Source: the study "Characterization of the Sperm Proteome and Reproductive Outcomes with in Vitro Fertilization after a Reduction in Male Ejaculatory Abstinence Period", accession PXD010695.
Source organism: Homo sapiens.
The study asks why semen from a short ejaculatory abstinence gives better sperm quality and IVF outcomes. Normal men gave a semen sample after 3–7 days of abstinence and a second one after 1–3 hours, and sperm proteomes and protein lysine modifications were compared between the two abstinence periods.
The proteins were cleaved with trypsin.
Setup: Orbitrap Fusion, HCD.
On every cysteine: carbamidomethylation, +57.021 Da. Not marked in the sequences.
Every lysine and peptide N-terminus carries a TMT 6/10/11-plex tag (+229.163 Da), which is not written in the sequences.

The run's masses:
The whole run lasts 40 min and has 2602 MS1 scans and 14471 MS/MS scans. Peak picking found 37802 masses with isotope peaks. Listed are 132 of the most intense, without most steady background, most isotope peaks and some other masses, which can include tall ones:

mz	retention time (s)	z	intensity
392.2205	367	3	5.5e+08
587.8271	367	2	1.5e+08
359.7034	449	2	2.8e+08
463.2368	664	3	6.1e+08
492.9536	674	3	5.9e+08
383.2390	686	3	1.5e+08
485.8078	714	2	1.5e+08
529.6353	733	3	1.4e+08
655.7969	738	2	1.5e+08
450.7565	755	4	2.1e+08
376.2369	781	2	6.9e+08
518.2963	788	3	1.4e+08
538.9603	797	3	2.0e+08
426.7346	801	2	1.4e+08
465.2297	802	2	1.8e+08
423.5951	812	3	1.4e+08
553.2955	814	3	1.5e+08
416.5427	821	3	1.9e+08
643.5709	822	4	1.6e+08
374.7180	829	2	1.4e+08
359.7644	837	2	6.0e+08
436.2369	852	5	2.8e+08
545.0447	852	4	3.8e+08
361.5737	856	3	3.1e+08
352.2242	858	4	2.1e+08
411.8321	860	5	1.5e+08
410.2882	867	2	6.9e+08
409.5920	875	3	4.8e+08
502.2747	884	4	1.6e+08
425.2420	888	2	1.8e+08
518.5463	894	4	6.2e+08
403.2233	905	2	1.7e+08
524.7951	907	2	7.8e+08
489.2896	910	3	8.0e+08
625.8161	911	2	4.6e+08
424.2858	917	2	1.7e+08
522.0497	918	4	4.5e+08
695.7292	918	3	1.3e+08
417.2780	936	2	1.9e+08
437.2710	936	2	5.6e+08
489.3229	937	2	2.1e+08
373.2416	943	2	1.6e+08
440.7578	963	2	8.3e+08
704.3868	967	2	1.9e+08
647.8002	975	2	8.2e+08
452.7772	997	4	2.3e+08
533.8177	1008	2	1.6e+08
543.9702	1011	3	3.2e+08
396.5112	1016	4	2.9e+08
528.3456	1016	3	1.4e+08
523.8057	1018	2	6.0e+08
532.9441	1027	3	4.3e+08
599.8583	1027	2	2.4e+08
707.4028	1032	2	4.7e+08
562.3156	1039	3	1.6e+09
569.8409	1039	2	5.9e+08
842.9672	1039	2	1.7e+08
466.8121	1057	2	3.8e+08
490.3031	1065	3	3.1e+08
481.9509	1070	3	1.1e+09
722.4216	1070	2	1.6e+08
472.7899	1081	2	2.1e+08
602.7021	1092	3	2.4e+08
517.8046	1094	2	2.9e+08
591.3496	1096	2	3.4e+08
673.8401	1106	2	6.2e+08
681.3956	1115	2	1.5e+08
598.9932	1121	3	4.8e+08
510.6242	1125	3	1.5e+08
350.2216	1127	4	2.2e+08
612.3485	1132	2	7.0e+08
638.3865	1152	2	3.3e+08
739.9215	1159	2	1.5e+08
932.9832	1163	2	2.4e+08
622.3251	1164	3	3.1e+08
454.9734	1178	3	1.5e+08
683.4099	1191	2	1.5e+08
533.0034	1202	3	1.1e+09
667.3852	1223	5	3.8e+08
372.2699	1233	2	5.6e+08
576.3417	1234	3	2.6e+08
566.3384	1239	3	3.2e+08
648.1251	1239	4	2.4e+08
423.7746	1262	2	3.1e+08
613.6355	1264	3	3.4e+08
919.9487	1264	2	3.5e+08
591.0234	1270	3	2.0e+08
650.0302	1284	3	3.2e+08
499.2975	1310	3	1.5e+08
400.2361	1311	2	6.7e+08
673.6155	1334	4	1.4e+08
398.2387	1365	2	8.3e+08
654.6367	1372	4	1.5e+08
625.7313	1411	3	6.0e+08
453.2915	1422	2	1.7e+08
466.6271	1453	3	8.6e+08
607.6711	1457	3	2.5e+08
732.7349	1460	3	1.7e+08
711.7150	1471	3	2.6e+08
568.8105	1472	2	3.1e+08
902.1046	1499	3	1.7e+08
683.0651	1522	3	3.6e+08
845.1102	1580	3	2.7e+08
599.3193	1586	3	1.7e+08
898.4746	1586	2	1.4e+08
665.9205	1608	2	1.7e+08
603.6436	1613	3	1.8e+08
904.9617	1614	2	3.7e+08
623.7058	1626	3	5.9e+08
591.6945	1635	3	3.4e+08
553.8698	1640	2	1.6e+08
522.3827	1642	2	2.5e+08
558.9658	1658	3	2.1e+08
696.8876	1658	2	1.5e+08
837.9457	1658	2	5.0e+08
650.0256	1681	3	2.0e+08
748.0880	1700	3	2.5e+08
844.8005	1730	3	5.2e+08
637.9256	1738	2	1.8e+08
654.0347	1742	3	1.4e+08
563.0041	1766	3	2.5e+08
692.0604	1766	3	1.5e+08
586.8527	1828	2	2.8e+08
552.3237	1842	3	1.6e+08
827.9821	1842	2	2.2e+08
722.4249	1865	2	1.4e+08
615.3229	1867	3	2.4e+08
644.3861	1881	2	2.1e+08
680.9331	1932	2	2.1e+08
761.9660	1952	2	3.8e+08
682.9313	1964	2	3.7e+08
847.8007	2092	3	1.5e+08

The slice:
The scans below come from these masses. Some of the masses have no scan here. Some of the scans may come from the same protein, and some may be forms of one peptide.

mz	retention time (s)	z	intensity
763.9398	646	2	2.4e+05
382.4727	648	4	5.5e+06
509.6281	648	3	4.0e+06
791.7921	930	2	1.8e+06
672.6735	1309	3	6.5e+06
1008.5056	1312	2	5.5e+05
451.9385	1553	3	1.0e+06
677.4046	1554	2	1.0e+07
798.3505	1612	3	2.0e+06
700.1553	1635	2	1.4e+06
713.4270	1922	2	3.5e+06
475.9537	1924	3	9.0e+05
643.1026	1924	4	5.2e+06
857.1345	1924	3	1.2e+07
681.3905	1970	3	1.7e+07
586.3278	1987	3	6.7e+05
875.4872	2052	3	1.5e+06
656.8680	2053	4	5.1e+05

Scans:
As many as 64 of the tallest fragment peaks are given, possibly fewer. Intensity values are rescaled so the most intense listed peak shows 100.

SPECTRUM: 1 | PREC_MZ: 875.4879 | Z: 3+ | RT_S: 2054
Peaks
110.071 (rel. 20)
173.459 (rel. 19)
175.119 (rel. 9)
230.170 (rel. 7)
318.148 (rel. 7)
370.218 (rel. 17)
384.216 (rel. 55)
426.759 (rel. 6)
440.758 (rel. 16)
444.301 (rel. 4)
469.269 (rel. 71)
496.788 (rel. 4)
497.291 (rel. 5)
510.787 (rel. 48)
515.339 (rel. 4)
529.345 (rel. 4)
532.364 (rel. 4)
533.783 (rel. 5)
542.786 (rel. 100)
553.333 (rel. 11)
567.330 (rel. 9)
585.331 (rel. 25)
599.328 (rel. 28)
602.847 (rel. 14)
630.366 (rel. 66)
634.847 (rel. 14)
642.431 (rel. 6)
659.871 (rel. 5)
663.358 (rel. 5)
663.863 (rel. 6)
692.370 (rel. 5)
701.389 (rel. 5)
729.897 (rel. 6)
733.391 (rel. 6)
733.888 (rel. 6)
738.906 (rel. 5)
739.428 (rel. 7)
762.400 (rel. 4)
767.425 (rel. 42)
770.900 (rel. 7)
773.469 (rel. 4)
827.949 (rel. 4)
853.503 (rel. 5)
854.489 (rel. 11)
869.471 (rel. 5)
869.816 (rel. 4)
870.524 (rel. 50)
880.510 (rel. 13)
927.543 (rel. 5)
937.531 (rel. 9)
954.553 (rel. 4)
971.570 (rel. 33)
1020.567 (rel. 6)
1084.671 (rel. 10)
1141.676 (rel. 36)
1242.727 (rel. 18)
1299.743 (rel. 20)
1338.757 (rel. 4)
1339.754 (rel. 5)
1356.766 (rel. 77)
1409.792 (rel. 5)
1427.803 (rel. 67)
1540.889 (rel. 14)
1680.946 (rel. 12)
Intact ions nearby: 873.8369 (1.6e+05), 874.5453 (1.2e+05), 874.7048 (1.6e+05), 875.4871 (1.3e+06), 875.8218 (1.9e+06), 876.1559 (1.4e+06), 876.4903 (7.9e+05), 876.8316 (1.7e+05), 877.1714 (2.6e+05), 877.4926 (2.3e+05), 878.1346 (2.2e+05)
Proposed peptide: TLADHLGM[+15.9949]IAGGTGITPMLQLIR (confident, 99%)
Annotated peaks: y1 = 175.119 | y4 = 529.345 | y5 = 642.431 | y6 = 773.469 | y7 = 870.524 | y8 = 971.570 | y10 = 1141.676 | y11 = 1242.727 | y12 = 1299.743 | y13 = 1356.766 | y14 = 1427.803 | y15 = 1540.889 | b2 = 444.301 | b3 = 515.339 | b4 = 630.366 | b5 = 767.425 | b5^2 = 384.216 | b6 = 880.510 | b6^2 = 440.758 | b7 = 937.531 | b7^2 = 469.269 | b8^2 = 542.786 | b9^2 = 599.328 | b10^2 = 634.847 | b11^2 = 663.358 | b14^2 = 770.900 | y7-17 = 853.503 | y8-17 = 954.553 | y13-18 = 1338.757 | y14-18 = 1409.792 | y17-64 = 1680.946 | b8-64 = 1020.567 | b8-18^2 = 533.783 | b13-18^2 = 733.391 | a5 = 739.428 | p-17^3 = 869.816 | int. LGM[+15.9949] = 318.148 | Imm-H = 110.071 | intact tag = 230.170 | b11^2 M+1 = 663.863 | b13-18^2 M+1 = 733.888 | y13-18 M+1 = 1339.754

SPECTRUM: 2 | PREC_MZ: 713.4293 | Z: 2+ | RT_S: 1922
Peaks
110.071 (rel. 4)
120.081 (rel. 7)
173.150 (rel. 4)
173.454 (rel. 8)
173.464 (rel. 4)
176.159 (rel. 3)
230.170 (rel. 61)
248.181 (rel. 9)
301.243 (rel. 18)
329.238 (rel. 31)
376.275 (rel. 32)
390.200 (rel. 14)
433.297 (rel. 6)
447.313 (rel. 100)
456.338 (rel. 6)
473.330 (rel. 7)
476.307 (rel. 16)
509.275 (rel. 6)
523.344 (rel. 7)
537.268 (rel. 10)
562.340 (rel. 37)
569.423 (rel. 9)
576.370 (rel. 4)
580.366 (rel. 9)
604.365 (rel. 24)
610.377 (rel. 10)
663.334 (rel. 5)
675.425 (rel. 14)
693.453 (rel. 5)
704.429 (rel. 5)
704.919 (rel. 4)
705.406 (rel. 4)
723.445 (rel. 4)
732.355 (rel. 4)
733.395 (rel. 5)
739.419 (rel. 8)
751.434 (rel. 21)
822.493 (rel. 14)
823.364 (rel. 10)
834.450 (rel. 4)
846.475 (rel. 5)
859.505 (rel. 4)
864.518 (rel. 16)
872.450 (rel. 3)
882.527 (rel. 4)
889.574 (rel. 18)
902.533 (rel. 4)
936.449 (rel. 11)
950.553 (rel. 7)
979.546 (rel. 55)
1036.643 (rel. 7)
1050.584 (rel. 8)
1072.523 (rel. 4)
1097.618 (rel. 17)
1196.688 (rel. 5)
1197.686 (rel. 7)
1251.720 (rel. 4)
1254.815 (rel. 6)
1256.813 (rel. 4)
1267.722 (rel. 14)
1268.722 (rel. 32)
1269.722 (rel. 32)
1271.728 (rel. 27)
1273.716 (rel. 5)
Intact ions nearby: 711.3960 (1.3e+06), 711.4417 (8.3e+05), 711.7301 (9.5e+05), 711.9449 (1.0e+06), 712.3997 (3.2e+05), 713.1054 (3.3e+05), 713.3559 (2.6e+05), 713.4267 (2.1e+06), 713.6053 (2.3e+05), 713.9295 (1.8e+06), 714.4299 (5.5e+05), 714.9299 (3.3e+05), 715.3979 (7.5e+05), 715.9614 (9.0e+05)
Proposed peptide: VFQFLN[+0.9840]AK (confident, 99%)
Annotated peaks: y1 = 376.275 | y2 = 447.313 | y3 = 562.340 | y4 = 675.425 | y5 = 822.493 | y6 = 950.553 | y7 = 1097.618 | b1 = 329.238 | b2 = 476.307 | b3 = 604.365 | b4 = 751.434 | b5 = 864.518 | b6 = 979.546 | b7 = 1050.584 | a1 = 301.243 | a3 = 576.370 | p-18^2 = 704.429 | p-17^2 = 704.919 | Imm-F = 120.081 | intact tag = 230.170

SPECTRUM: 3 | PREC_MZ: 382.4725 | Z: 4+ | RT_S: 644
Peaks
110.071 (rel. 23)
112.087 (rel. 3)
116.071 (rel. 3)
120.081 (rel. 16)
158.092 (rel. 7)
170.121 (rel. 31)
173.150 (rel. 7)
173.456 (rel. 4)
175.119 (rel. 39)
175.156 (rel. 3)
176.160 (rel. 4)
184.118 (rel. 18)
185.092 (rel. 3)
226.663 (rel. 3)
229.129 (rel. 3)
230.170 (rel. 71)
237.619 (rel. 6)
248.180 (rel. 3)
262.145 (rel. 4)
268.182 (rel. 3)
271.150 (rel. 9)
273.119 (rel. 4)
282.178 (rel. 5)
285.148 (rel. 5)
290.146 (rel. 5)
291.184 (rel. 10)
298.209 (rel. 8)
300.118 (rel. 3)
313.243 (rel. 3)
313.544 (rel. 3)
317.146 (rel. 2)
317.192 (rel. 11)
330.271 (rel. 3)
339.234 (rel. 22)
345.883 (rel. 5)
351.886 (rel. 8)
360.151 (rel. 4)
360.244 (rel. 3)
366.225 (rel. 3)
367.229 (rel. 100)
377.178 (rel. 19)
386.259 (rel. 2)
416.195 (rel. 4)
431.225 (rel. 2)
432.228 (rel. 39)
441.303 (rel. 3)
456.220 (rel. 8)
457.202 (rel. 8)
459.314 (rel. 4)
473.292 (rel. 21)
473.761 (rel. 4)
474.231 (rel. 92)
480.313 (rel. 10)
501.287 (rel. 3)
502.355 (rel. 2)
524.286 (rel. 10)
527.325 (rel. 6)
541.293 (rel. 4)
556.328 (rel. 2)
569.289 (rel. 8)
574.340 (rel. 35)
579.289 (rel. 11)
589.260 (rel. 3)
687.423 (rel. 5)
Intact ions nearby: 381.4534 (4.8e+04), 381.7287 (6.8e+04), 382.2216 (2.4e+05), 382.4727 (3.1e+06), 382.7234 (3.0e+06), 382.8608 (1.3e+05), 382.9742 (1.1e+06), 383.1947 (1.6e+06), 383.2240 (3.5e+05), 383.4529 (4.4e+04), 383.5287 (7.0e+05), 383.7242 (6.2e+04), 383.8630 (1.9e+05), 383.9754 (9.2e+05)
Proposed peptide: HITKDPSDR (confident, 99%)
Annotated peaks: y1 = 175.119 | y2 = 290.146 | y3 = 377.178 | y4 = 474.231 | y4^2 = 237.619 | y5 = 589.260 | y6^2 = 473.761 | y7^2 = 524.286 | b1 = 367.229 | b1^2 = 184.118 | b2 = 480.313 | b3^2 = 291.184 | b4^3 = 313.544 | b5^2 = 527.325 | b5^3 = 351.886 | y1-17 = 158.092 | y2-17 = 273.119 | y3-17 = 360.151 | y4-18 = 456.220 | y4-17 = 457.202 | b3-18^2 = 282.178 | a1 = 339.234 | int. PS = 185.092 | int. DPS = 300.118 | int. TK-18 = 441.303 | int. TK = 459.314 | int. KD = 473.292 | int. TKD-18 = 556.328 | int. TKD = 574.340 | int. ITKD = 687.423 | Imm-H = 110.071 | Imm-R-17 = 112.087 | intact tag = 230.170

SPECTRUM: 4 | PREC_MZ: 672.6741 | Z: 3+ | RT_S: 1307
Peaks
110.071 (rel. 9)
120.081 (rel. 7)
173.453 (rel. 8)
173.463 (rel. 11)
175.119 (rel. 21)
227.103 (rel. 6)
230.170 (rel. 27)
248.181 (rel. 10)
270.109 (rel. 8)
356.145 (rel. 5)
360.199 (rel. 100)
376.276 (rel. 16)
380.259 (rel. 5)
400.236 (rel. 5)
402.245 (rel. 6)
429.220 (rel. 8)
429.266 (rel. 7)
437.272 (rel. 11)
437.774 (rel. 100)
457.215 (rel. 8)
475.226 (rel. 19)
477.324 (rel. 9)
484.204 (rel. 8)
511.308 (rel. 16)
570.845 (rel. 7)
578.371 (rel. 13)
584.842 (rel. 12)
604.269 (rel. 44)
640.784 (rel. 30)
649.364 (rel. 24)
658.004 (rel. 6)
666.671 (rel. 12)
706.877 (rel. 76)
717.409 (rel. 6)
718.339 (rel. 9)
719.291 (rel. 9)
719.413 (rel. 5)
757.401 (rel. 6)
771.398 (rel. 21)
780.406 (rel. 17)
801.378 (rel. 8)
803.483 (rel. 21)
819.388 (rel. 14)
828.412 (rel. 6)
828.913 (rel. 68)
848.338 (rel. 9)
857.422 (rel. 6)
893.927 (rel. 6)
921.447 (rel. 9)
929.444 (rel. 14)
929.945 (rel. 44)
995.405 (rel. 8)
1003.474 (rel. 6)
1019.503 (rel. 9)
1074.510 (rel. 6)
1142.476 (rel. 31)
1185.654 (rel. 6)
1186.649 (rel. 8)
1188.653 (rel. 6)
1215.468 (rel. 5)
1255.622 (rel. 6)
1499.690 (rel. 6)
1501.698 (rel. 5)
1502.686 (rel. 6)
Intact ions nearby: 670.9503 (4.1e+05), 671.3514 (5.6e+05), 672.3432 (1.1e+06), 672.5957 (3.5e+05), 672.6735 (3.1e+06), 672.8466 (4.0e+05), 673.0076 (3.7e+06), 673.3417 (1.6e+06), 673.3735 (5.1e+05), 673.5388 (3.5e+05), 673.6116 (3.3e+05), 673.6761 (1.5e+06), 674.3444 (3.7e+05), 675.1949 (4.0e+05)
Proposed peptide: TKADFFEDEN[+0.9840]GQR (confident, 99%)
Annotated peaks: y1 = 175.119 | y3 = 360.199 | y4 = 475.226 | y5 = 604.269 | y6 = 719.291 | y7 = 848.338 | y8 = 995.405 | y9 = 1142.476 | b3^2 = 380.259 | b4^2 = 437.774 | b5^2 = 511.308 | b6^2 = 584.842 | b7^2 = 649.364 | b8^2 = 706.877 | b9^2 = 771.398 | b10^2 = 828.913 | b11^2 = 857.422 | b12^2 = 921.447 | y4-18 = 457.215 | p-18^3 = 666.671 | Imm-F = 120.081 | intact tag = 230.170

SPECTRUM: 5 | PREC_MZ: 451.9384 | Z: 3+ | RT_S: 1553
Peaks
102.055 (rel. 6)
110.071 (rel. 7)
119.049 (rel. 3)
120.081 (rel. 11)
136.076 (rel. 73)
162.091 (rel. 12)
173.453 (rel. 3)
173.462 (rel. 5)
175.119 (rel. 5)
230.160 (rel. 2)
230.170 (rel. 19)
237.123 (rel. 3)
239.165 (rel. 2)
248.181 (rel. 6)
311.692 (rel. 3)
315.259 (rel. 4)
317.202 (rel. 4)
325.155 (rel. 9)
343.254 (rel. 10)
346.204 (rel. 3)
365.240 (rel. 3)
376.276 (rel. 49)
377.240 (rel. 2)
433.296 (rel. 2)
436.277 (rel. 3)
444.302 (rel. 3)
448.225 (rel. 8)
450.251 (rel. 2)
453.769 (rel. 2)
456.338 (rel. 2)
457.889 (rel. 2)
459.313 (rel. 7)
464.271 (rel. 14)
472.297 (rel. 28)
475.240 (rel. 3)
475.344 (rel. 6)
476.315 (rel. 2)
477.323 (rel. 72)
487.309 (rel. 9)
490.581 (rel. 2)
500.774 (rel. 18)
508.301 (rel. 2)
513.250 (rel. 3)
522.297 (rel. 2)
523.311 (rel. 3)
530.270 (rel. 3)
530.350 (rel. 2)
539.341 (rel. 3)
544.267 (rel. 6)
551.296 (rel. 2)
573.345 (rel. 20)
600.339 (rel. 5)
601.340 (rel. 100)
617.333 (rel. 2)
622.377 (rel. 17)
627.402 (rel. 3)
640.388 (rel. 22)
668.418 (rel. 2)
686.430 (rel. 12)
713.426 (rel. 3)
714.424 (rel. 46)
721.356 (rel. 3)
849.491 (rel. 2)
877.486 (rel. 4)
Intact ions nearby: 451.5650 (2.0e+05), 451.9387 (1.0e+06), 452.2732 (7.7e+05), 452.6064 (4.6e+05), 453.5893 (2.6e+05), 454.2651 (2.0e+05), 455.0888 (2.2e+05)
Proposed peptide: LEELYTK (confident, 99%)
Annotated peaks: y1 = 376.276 | y2 = 477.323 | y2^2 = 239.165 | y3 = 640.388 | y4^2 = 377.240 | b1 = 343.254 | b2 = 472.297 | b3 = 601.340 | b4 = 714.424 | b5 = 877.486 | y2-18 = 459.313 | y2-18^2 = 230.160 | y3-18 = 622.377 | y3-18^2 = 311.692 | a1 = 315.259 | a2 = 444.302 | a3 = 573.345 | a4 = 686.430 | a5 = 849.491 | Imm-E = 102.055 | Imm-Y = 136.076 | intact tag = 230.170

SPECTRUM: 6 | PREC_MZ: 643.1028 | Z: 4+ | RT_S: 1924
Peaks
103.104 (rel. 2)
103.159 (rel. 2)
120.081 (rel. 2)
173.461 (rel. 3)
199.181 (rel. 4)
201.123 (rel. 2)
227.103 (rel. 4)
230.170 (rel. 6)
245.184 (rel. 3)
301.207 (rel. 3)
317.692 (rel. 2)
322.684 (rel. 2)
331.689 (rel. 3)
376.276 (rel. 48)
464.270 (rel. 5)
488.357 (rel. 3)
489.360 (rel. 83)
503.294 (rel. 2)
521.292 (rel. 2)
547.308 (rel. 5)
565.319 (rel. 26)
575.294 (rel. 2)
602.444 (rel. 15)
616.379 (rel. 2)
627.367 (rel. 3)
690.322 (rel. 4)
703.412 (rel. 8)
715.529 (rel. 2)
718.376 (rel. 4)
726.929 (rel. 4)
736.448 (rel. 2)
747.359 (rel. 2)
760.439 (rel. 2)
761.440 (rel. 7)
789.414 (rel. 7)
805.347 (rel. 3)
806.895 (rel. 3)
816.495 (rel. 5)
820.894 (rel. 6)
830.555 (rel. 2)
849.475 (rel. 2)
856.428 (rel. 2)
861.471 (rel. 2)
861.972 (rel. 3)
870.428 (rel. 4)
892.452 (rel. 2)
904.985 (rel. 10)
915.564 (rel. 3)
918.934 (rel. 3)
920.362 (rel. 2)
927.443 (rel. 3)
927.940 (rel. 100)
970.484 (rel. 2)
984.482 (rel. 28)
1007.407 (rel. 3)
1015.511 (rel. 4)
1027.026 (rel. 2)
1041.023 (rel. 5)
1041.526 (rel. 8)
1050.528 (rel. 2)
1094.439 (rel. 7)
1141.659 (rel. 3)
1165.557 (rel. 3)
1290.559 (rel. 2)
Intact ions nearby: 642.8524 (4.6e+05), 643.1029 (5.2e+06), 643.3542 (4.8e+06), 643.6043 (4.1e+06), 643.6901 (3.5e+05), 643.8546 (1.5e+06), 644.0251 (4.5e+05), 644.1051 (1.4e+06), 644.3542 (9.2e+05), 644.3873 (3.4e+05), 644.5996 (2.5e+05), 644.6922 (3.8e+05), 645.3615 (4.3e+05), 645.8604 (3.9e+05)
Proposed peptide: AYTPVSSDDDRGFVDLIIK (confident, 99%)
Annotated peaks: y1 = 376.276 | y2 = 489.360 | y2^2 = 245.184 | y3 = 602.444 | y4 = 715.529 | y5 = 830.555 | y11^2 = 760.439 | y13^2 = 861.471 | y14^2 = 904.985 | b1 = 301.207 | b2 = 464.270 | b3 = 565.319 | b5 = 761.440 | b8 = 1050.528 | b9 = 1165.557 | b12^2 = 747.359 | b13^2 = 820.894 | b14^2 = 870.428 | b15^2 = 927.940 | b16^2 = 984.482 | b17^2 = 1041.023 | b3-18 = 547.308 | b15-18^2 = 918.934 | Imm-F = 120.081 | intact tag = 230.170 | y13^2 M+1 = 861.972 | b17^2 M+1 = 1041.526
Another precursor seems to contribute: NTLCAPEVISLINTR/3 at m/z 644.03, with y4 = 503.294 | y5 = 616.379 | y6 = 703.412 | b4 = 718.376 | b5 = 789.414 | y7 = 816.495 | y8 = 915.564 | b7 = 1015.511 | y10 = 1141.659

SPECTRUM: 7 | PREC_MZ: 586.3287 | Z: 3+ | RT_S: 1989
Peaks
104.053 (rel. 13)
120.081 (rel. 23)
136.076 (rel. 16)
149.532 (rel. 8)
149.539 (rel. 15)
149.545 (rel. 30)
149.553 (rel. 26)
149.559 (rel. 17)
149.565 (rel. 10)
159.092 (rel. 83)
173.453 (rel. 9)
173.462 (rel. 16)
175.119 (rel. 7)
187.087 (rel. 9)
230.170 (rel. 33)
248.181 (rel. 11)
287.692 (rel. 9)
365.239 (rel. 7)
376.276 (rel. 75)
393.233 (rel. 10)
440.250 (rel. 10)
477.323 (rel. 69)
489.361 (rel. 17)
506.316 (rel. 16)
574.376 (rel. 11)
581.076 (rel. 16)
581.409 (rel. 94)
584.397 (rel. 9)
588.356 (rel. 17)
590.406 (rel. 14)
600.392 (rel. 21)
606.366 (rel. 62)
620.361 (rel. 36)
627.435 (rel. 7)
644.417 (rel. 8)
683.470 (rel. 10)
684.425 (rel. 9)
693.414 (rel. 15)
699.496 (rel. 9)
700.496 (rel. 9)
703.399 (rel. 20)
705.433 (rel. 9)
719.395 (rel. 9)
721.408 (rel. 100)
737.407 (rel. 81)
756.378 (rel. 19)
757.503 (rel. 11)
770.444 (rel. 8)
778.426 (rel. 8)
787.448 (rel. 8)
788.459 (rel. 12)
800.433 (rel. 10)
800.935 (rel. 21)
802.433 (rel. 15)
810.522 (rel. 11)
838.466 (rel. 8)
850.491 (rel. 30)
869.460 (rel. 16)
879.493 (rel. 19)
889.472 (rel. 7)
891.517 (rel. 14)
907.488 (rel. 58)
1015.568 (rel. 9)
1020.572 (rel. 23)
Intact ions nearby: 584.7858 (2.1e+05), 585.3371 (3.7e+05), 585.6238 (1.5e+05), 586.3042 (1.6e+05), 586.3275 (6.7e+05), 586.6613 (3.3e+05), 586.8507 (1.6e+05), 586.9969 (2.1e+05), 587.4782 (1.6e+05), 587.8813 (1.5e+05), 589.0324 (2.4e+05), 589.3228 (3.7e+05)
Proposed peptide: YLNTWLMETK (confident, 99%)
Annotated peaks: y1 = 376.276 | y2 = 477.323 | y3 = 606.366 | y4 = 737.407 | y5 = 850.491 | b1 = 393.233 | b2 = 506.316 | b3 = 620.361 | b4 = 721.408 | b5 = 907.488 | b6 = 1020.572 | y3-18 = 588.356 | y4-18 = 719.395 | b4-18 = 703.399 | b5-18 = 889.472 | a1 = 365.239 | a4 = 693.414 | a5 = 879.493 | Imm-M = 104.053 | Imm-Y = 136.076 | Imm-W = 159.092 | intact tag = 230.170

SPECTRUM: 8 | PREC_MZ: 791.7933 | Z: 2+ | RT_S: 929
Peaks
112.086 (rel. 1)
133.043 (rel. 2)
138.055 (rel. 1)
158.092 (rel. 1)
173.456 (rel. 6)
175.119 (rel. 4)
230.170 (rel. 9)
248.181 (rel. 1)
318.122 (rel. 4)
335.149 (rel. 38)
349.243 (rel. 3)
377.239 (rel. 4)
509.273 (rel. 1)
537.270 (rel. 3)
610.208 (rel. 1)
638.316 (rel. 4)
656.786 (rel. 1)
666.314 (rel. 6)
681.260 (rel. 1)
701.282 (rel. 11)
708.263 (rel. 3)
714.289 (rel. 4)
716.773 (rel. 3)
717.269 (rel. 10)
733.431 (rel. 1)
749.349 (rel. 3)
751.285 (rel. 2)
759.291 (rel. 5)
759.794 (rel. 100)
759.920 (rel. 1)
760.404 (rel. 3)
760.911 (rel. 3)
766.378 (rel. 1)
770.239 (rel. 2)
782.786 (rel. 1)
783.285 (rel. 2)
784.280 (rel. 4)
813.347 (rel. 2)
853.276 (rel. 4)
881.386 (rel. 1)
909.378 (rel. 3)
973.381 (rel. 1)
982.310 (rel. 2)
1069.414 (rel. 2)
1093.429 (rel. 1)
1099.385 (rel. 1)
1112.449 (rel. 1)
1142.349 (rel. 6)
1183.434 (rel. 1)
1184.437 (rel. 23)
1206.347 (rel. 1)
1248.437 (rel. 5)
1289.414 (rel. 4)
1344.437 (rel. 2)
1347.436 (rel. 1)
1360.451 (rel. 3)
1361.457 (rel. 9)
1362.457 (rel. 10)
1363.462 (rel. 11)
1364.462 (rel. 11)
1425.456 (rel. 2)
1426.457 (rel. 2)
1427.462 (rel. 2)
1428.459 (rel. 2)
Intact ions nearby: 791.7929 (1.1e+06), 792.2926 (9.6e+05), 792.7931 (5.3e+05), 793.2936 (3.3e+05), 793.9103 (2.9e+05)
Proposed peptide: FCEM[+15.9949]CCDCR (confident, 99%)
Annotated peaks: y1 = 175.119 | y2 = 335.149 | y4 = 610.208 | y5 = 770.239 | y8 = 1206.347 | b1 = 377.239 | b2 = 537.270 | b3 = 666.314 | b4 = 813.347 | b5 = 973.381 | b7 = 1248.437 | y1-17 = 158.092 | y2-17 = 318.122 | y6-64 = 853.276 | y8-64 = 1142.349 | b4-64 = 749.349 | b5-64 = 909.378 | b6-64 = 1069.414 | b7-64 = 1184.437 | a1 = 349.243 | a2 = 509.273 | a3 = 638.316 | p-64^2 = 759.794 | p-18^2 = 782.786 | p-17^2 = 783.285 | Imm-R-17 = 112.086 | Imm-C(cam) = 133.043 | intact tag = 230.170

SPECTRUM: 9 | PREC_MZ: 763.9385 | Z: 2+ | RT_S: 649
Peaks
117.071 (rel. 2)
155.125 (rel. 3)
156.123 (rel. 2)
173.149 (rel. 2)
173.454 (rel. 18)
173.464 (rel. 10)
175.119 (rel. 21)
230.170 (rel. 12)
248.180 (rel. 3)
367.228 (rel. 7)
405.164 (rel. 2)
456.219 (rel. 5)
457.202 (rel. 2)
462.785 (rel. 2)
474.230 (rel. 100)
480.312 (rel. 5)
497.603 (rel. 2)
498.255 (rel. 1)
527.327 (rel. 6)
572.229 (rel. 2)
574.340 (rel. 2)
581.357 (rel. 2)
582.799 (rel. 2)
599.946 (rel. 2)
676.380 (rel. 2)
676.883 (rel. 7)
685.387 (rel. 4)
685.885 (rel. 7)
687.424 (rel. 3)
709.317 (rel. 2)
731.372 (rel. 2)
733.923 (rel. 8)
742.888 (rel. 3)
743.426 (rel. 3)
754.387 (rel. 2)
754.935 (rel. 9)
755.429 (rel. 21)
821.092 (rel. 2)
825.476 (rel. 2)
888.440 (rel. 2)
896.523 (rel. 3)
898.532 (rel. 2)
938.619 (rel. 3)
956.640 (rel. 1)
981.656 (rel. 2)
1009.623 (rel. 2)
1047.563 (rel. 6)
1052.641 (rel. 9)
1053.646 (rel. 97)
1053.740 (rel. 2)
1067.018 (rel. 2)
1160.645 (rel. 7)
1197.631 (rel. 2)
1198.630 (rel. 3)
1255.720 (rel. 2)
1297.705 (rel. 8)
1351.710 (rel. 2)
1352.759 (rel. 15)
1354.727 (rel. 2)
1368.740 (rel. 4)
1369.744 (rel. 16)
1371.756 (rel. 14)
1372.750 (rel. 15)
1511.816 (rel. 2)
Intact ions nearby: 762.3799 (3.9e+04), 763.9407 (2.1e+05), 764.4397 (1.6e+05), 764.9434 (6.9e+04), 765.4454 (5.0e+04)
Same neutral mass as scan 3, at another charge and at about the same time. Shared peaks include scan 3's b1, b2, b5^2, y1 and y4.
Proposed peptide: HITKDPSDR (confident, 99%)
Annotated peaks: y1 = 175.119 | y4 = 474.230 | y7 = 1047.563 | y8 = 1160.645 | b1 = 367.228 | b2 = 480.312 | b3 = 581.357 | b4 = 938.619 | b5 = 1053.646 | b5^2 = 527.327 | b8 = 1352.759 | b8^2 = 676.883 | y4-18 = 456.219 | y4-17 = 457.202 | y5-17 = 572.229 | p-18^2 = 754.935 | p-17^2 = 755.429 | int. TKD = 574.340 | int. ITKD = 687.424 | intact tag = 230.170

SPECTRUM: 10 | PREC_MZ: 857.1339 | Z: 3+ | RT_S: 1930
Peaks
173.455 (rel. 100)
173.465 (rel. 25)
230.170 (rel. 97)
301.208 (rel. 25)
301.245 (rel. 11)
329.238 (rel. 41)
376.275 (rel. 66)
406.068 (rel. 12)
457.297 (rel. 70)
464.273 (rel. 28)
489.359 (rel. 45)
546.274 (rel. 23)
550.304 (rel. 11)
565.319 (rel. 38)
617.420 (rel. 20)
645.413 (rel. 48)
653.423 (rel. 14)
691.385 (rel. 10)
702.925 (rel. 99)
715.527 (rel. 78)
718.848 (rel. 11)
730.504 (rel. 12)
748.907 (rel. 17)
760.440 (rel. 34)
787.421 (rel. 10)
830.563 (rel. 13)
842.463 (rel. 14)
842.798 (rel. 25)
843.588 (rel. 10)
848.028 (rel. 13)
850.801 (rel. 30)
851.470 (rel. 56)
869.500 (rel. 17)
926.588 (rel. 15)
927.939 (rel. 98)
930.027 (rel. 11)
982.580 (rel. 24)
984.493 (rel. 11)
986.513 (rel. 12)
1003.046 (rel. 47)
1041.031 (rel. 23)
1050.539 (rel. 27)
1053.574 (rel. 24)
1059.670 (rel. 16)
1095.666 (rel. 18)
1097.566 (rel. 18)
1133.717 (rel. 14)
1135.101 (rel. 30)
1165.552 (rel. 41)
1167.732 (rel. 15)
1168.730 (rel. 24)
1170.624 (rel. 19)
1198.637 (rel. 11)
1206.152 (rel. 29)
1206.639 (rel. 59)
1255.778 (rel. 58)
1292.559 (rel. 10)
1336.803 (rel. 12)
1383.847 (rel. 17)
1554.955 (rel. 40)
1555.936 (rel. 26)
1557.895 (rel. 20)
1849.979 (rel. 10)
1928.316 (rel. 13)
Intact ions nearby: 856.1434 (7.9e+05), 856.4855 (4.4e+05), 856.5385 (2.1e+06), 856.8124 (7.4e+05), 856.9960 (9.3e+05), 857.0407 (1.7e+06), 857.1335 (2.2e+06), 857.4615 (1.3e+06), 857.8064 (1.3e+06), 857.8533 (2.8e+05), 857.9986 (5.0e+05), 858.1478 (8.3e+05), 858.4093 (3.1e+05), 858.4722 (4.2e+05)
Same neutral mass as scan 6, at another charge and at about the same time. Recurring here: that scan's b15^2, b16^2, b17^2, y1, y2, y4, y5 and y11^2.
Proposed peptide: AYTPVSSDDDRGFVDLIIK (confident, 99%)
Annotated peaks: y1 = 376.275 | y2 = 489.359 | y4 = 715.527 | y5 = 830.563 | y8 = 1133.717 | y9^2 = 645.413 | y10^2 = 702.925 | y11^2 = 760.440 | y16^2 = 1003.046 | y17^2 = 1053.574 | y18^2 = 1135.101 | b1 = 301.208 | b2 = 464.273 | b3 = 565.319 | b8 = 1050.539 | b9 = 1165.552 | b11^2 = 718.848 | b15^2 = 927.939 | b16^2 = 984.493 | b17^2 = 1041.031 | b18^2 = 1097.566 | y7-17 = 1059.670 | p-17^3 = 851.470 | intact tag = 230.170
Another precursor seems to contribute: VQPVSEILQLK/2 at m/z 856.54, with b2 = 457.297 | y3 = 617.420 | b4 = 653.423 | y4 = 730.504 | y5 = 843.588 | b6 = 869.500 | b7 = 982.580 | b8 = 1095.666 | y9 = 1255.778 | b10 = 1336.803 | y10 = 1383.847

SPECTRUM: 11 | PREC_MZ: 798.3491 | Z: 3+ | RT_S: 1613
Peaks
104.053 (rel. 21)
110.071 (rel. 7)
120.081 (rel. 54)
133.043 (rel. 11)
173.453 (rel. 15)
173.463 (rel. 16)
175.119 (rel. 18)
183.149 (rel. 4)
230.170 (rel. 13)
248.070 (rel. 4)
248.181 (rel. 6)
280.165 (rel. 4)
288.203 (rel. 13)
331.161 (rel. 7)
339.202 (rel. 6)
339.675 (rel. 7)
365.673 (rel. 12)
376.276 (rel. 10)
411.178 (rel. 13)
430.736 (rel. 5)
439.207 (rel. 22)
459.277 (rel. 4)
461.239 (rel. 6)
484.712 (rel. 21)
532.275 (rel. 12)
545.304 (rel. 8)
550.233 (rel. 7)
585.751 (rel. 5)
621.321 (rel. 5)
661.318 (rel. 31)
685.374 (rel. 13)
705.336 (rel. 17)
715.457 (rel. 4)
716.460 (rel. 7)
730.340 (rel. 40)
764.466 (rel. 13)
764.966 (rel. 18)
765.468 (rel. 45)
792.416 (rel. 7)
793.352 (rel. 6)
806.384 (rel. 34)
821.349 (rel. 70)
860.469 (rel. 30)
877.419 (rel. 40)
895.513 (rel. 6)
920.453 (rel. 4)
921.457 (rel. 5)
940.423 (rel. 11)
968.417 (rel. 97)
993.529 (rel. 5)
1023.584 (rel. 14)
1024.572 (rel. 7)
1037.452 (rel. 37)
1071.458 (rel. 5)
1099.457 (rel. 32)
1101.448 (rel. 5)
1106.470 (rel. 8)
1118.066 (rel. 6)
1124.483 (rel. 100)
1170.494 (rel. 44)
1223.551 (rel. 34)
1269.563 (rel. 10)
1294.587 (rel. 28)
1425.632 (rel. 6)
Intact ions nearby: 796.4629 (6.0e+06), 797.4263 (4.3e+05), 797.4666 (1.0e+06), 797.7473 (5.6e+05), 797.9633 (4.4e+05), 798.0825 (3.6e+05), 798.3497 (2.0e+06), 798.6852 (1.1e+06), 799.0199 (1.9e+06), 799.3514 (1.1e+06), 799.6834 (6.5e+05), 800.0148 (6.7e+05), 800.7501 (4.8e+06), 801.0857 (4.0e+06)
Proposed peptide: ACAECFMAVSCATCQEIR (confident, 99%)
Annotated peaks: y1 = 175.119 | y2 = 288.203 | y4 = 545.304 | y5 = 705.336 | y6 = 806.384 | y7 = 877.419 | y8 = 1037.452 | y9 = 1124.483 | y10 = 1223.551 | y11 = 1294.587 | y12 = 1425.632 | b2 = 461.239 | b3 = 532.275 | b4 = 661.318 | b5 = 821.349 | b6 = 968.417 | b7 = 1099.457 | b8 = 1170.494 | b9 = 1269.563 | y9-18 = 1106.470 | a5 = 793.352 | a6 = 940.423 | a7 = 1071.458 | int. SC = 248.070 | Imm-M = 104.053 | Imm-F = 120.081 | Imm-C(cam) = 133.043 | intact tag = 230.170

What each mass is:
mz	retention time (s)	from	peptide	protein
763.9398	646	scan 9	HITKDPSDR	CYB5R2
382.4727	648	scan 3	HITKDPSDR	CYB5R2
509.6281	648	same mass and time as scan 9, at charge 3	HITKDPSDR	CYB5R2
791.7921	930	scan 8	FCEM[+15.9949]CCDCR	PPP4R1
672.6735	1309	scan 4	TKADFFEDEN[+0.9840]GQR	ACSL3
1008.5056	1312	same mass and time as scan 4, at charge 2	TKADFFEDEN[+0.9840]GQR	ACSL3
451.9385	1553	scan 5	LEELYTK	PSMD13
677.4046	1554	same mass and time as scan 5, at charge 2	LEELYTK	PSMD13
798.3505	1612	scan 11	ACAECFMAVSCATCQEIR	PPP4R1
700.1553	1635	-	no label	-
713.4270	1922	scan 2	VFQFLN[+0.9840]AK	RPL24
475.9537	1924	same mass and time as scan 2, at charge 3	VFQFLN[+0.9840]AK	RPL24
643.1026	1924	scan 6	AYTPVSSDDDRGFVDLIIK	CYB5R2
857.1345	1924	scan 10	AYTPVSSDDDRGFVDLIIK	CYB5R2
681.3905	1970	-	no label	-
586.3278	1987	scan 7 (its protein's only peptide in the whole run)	YLNTWLMETK	CIMAP2 (rests on one peptide)
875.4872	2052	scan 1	TLADHLGM[+15.9949]IAGGTGITPMLQLIR	CYB5R2
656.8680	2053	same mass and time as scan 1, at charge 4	TLADHLGM[+15.9949]IAGGTGITPMLQLIR	CYB5R2

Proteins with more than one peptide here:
- Scans 1, 3, 6, 9 and 10: 3 peptides of NADH-cytochrome b5 reductase 2 (CYB5R2, Q6BCY4). These scans cover residues 68-86 and 145-176 of its 276 residues.
- Scans 8 and 11: 2 peptides of Serine/threonine-protein phosphatase 4 regulatory subunit 1 (PPP4R1, Q8TF05). These scans cover residues 217-225 and 271-288 of its 950 residues.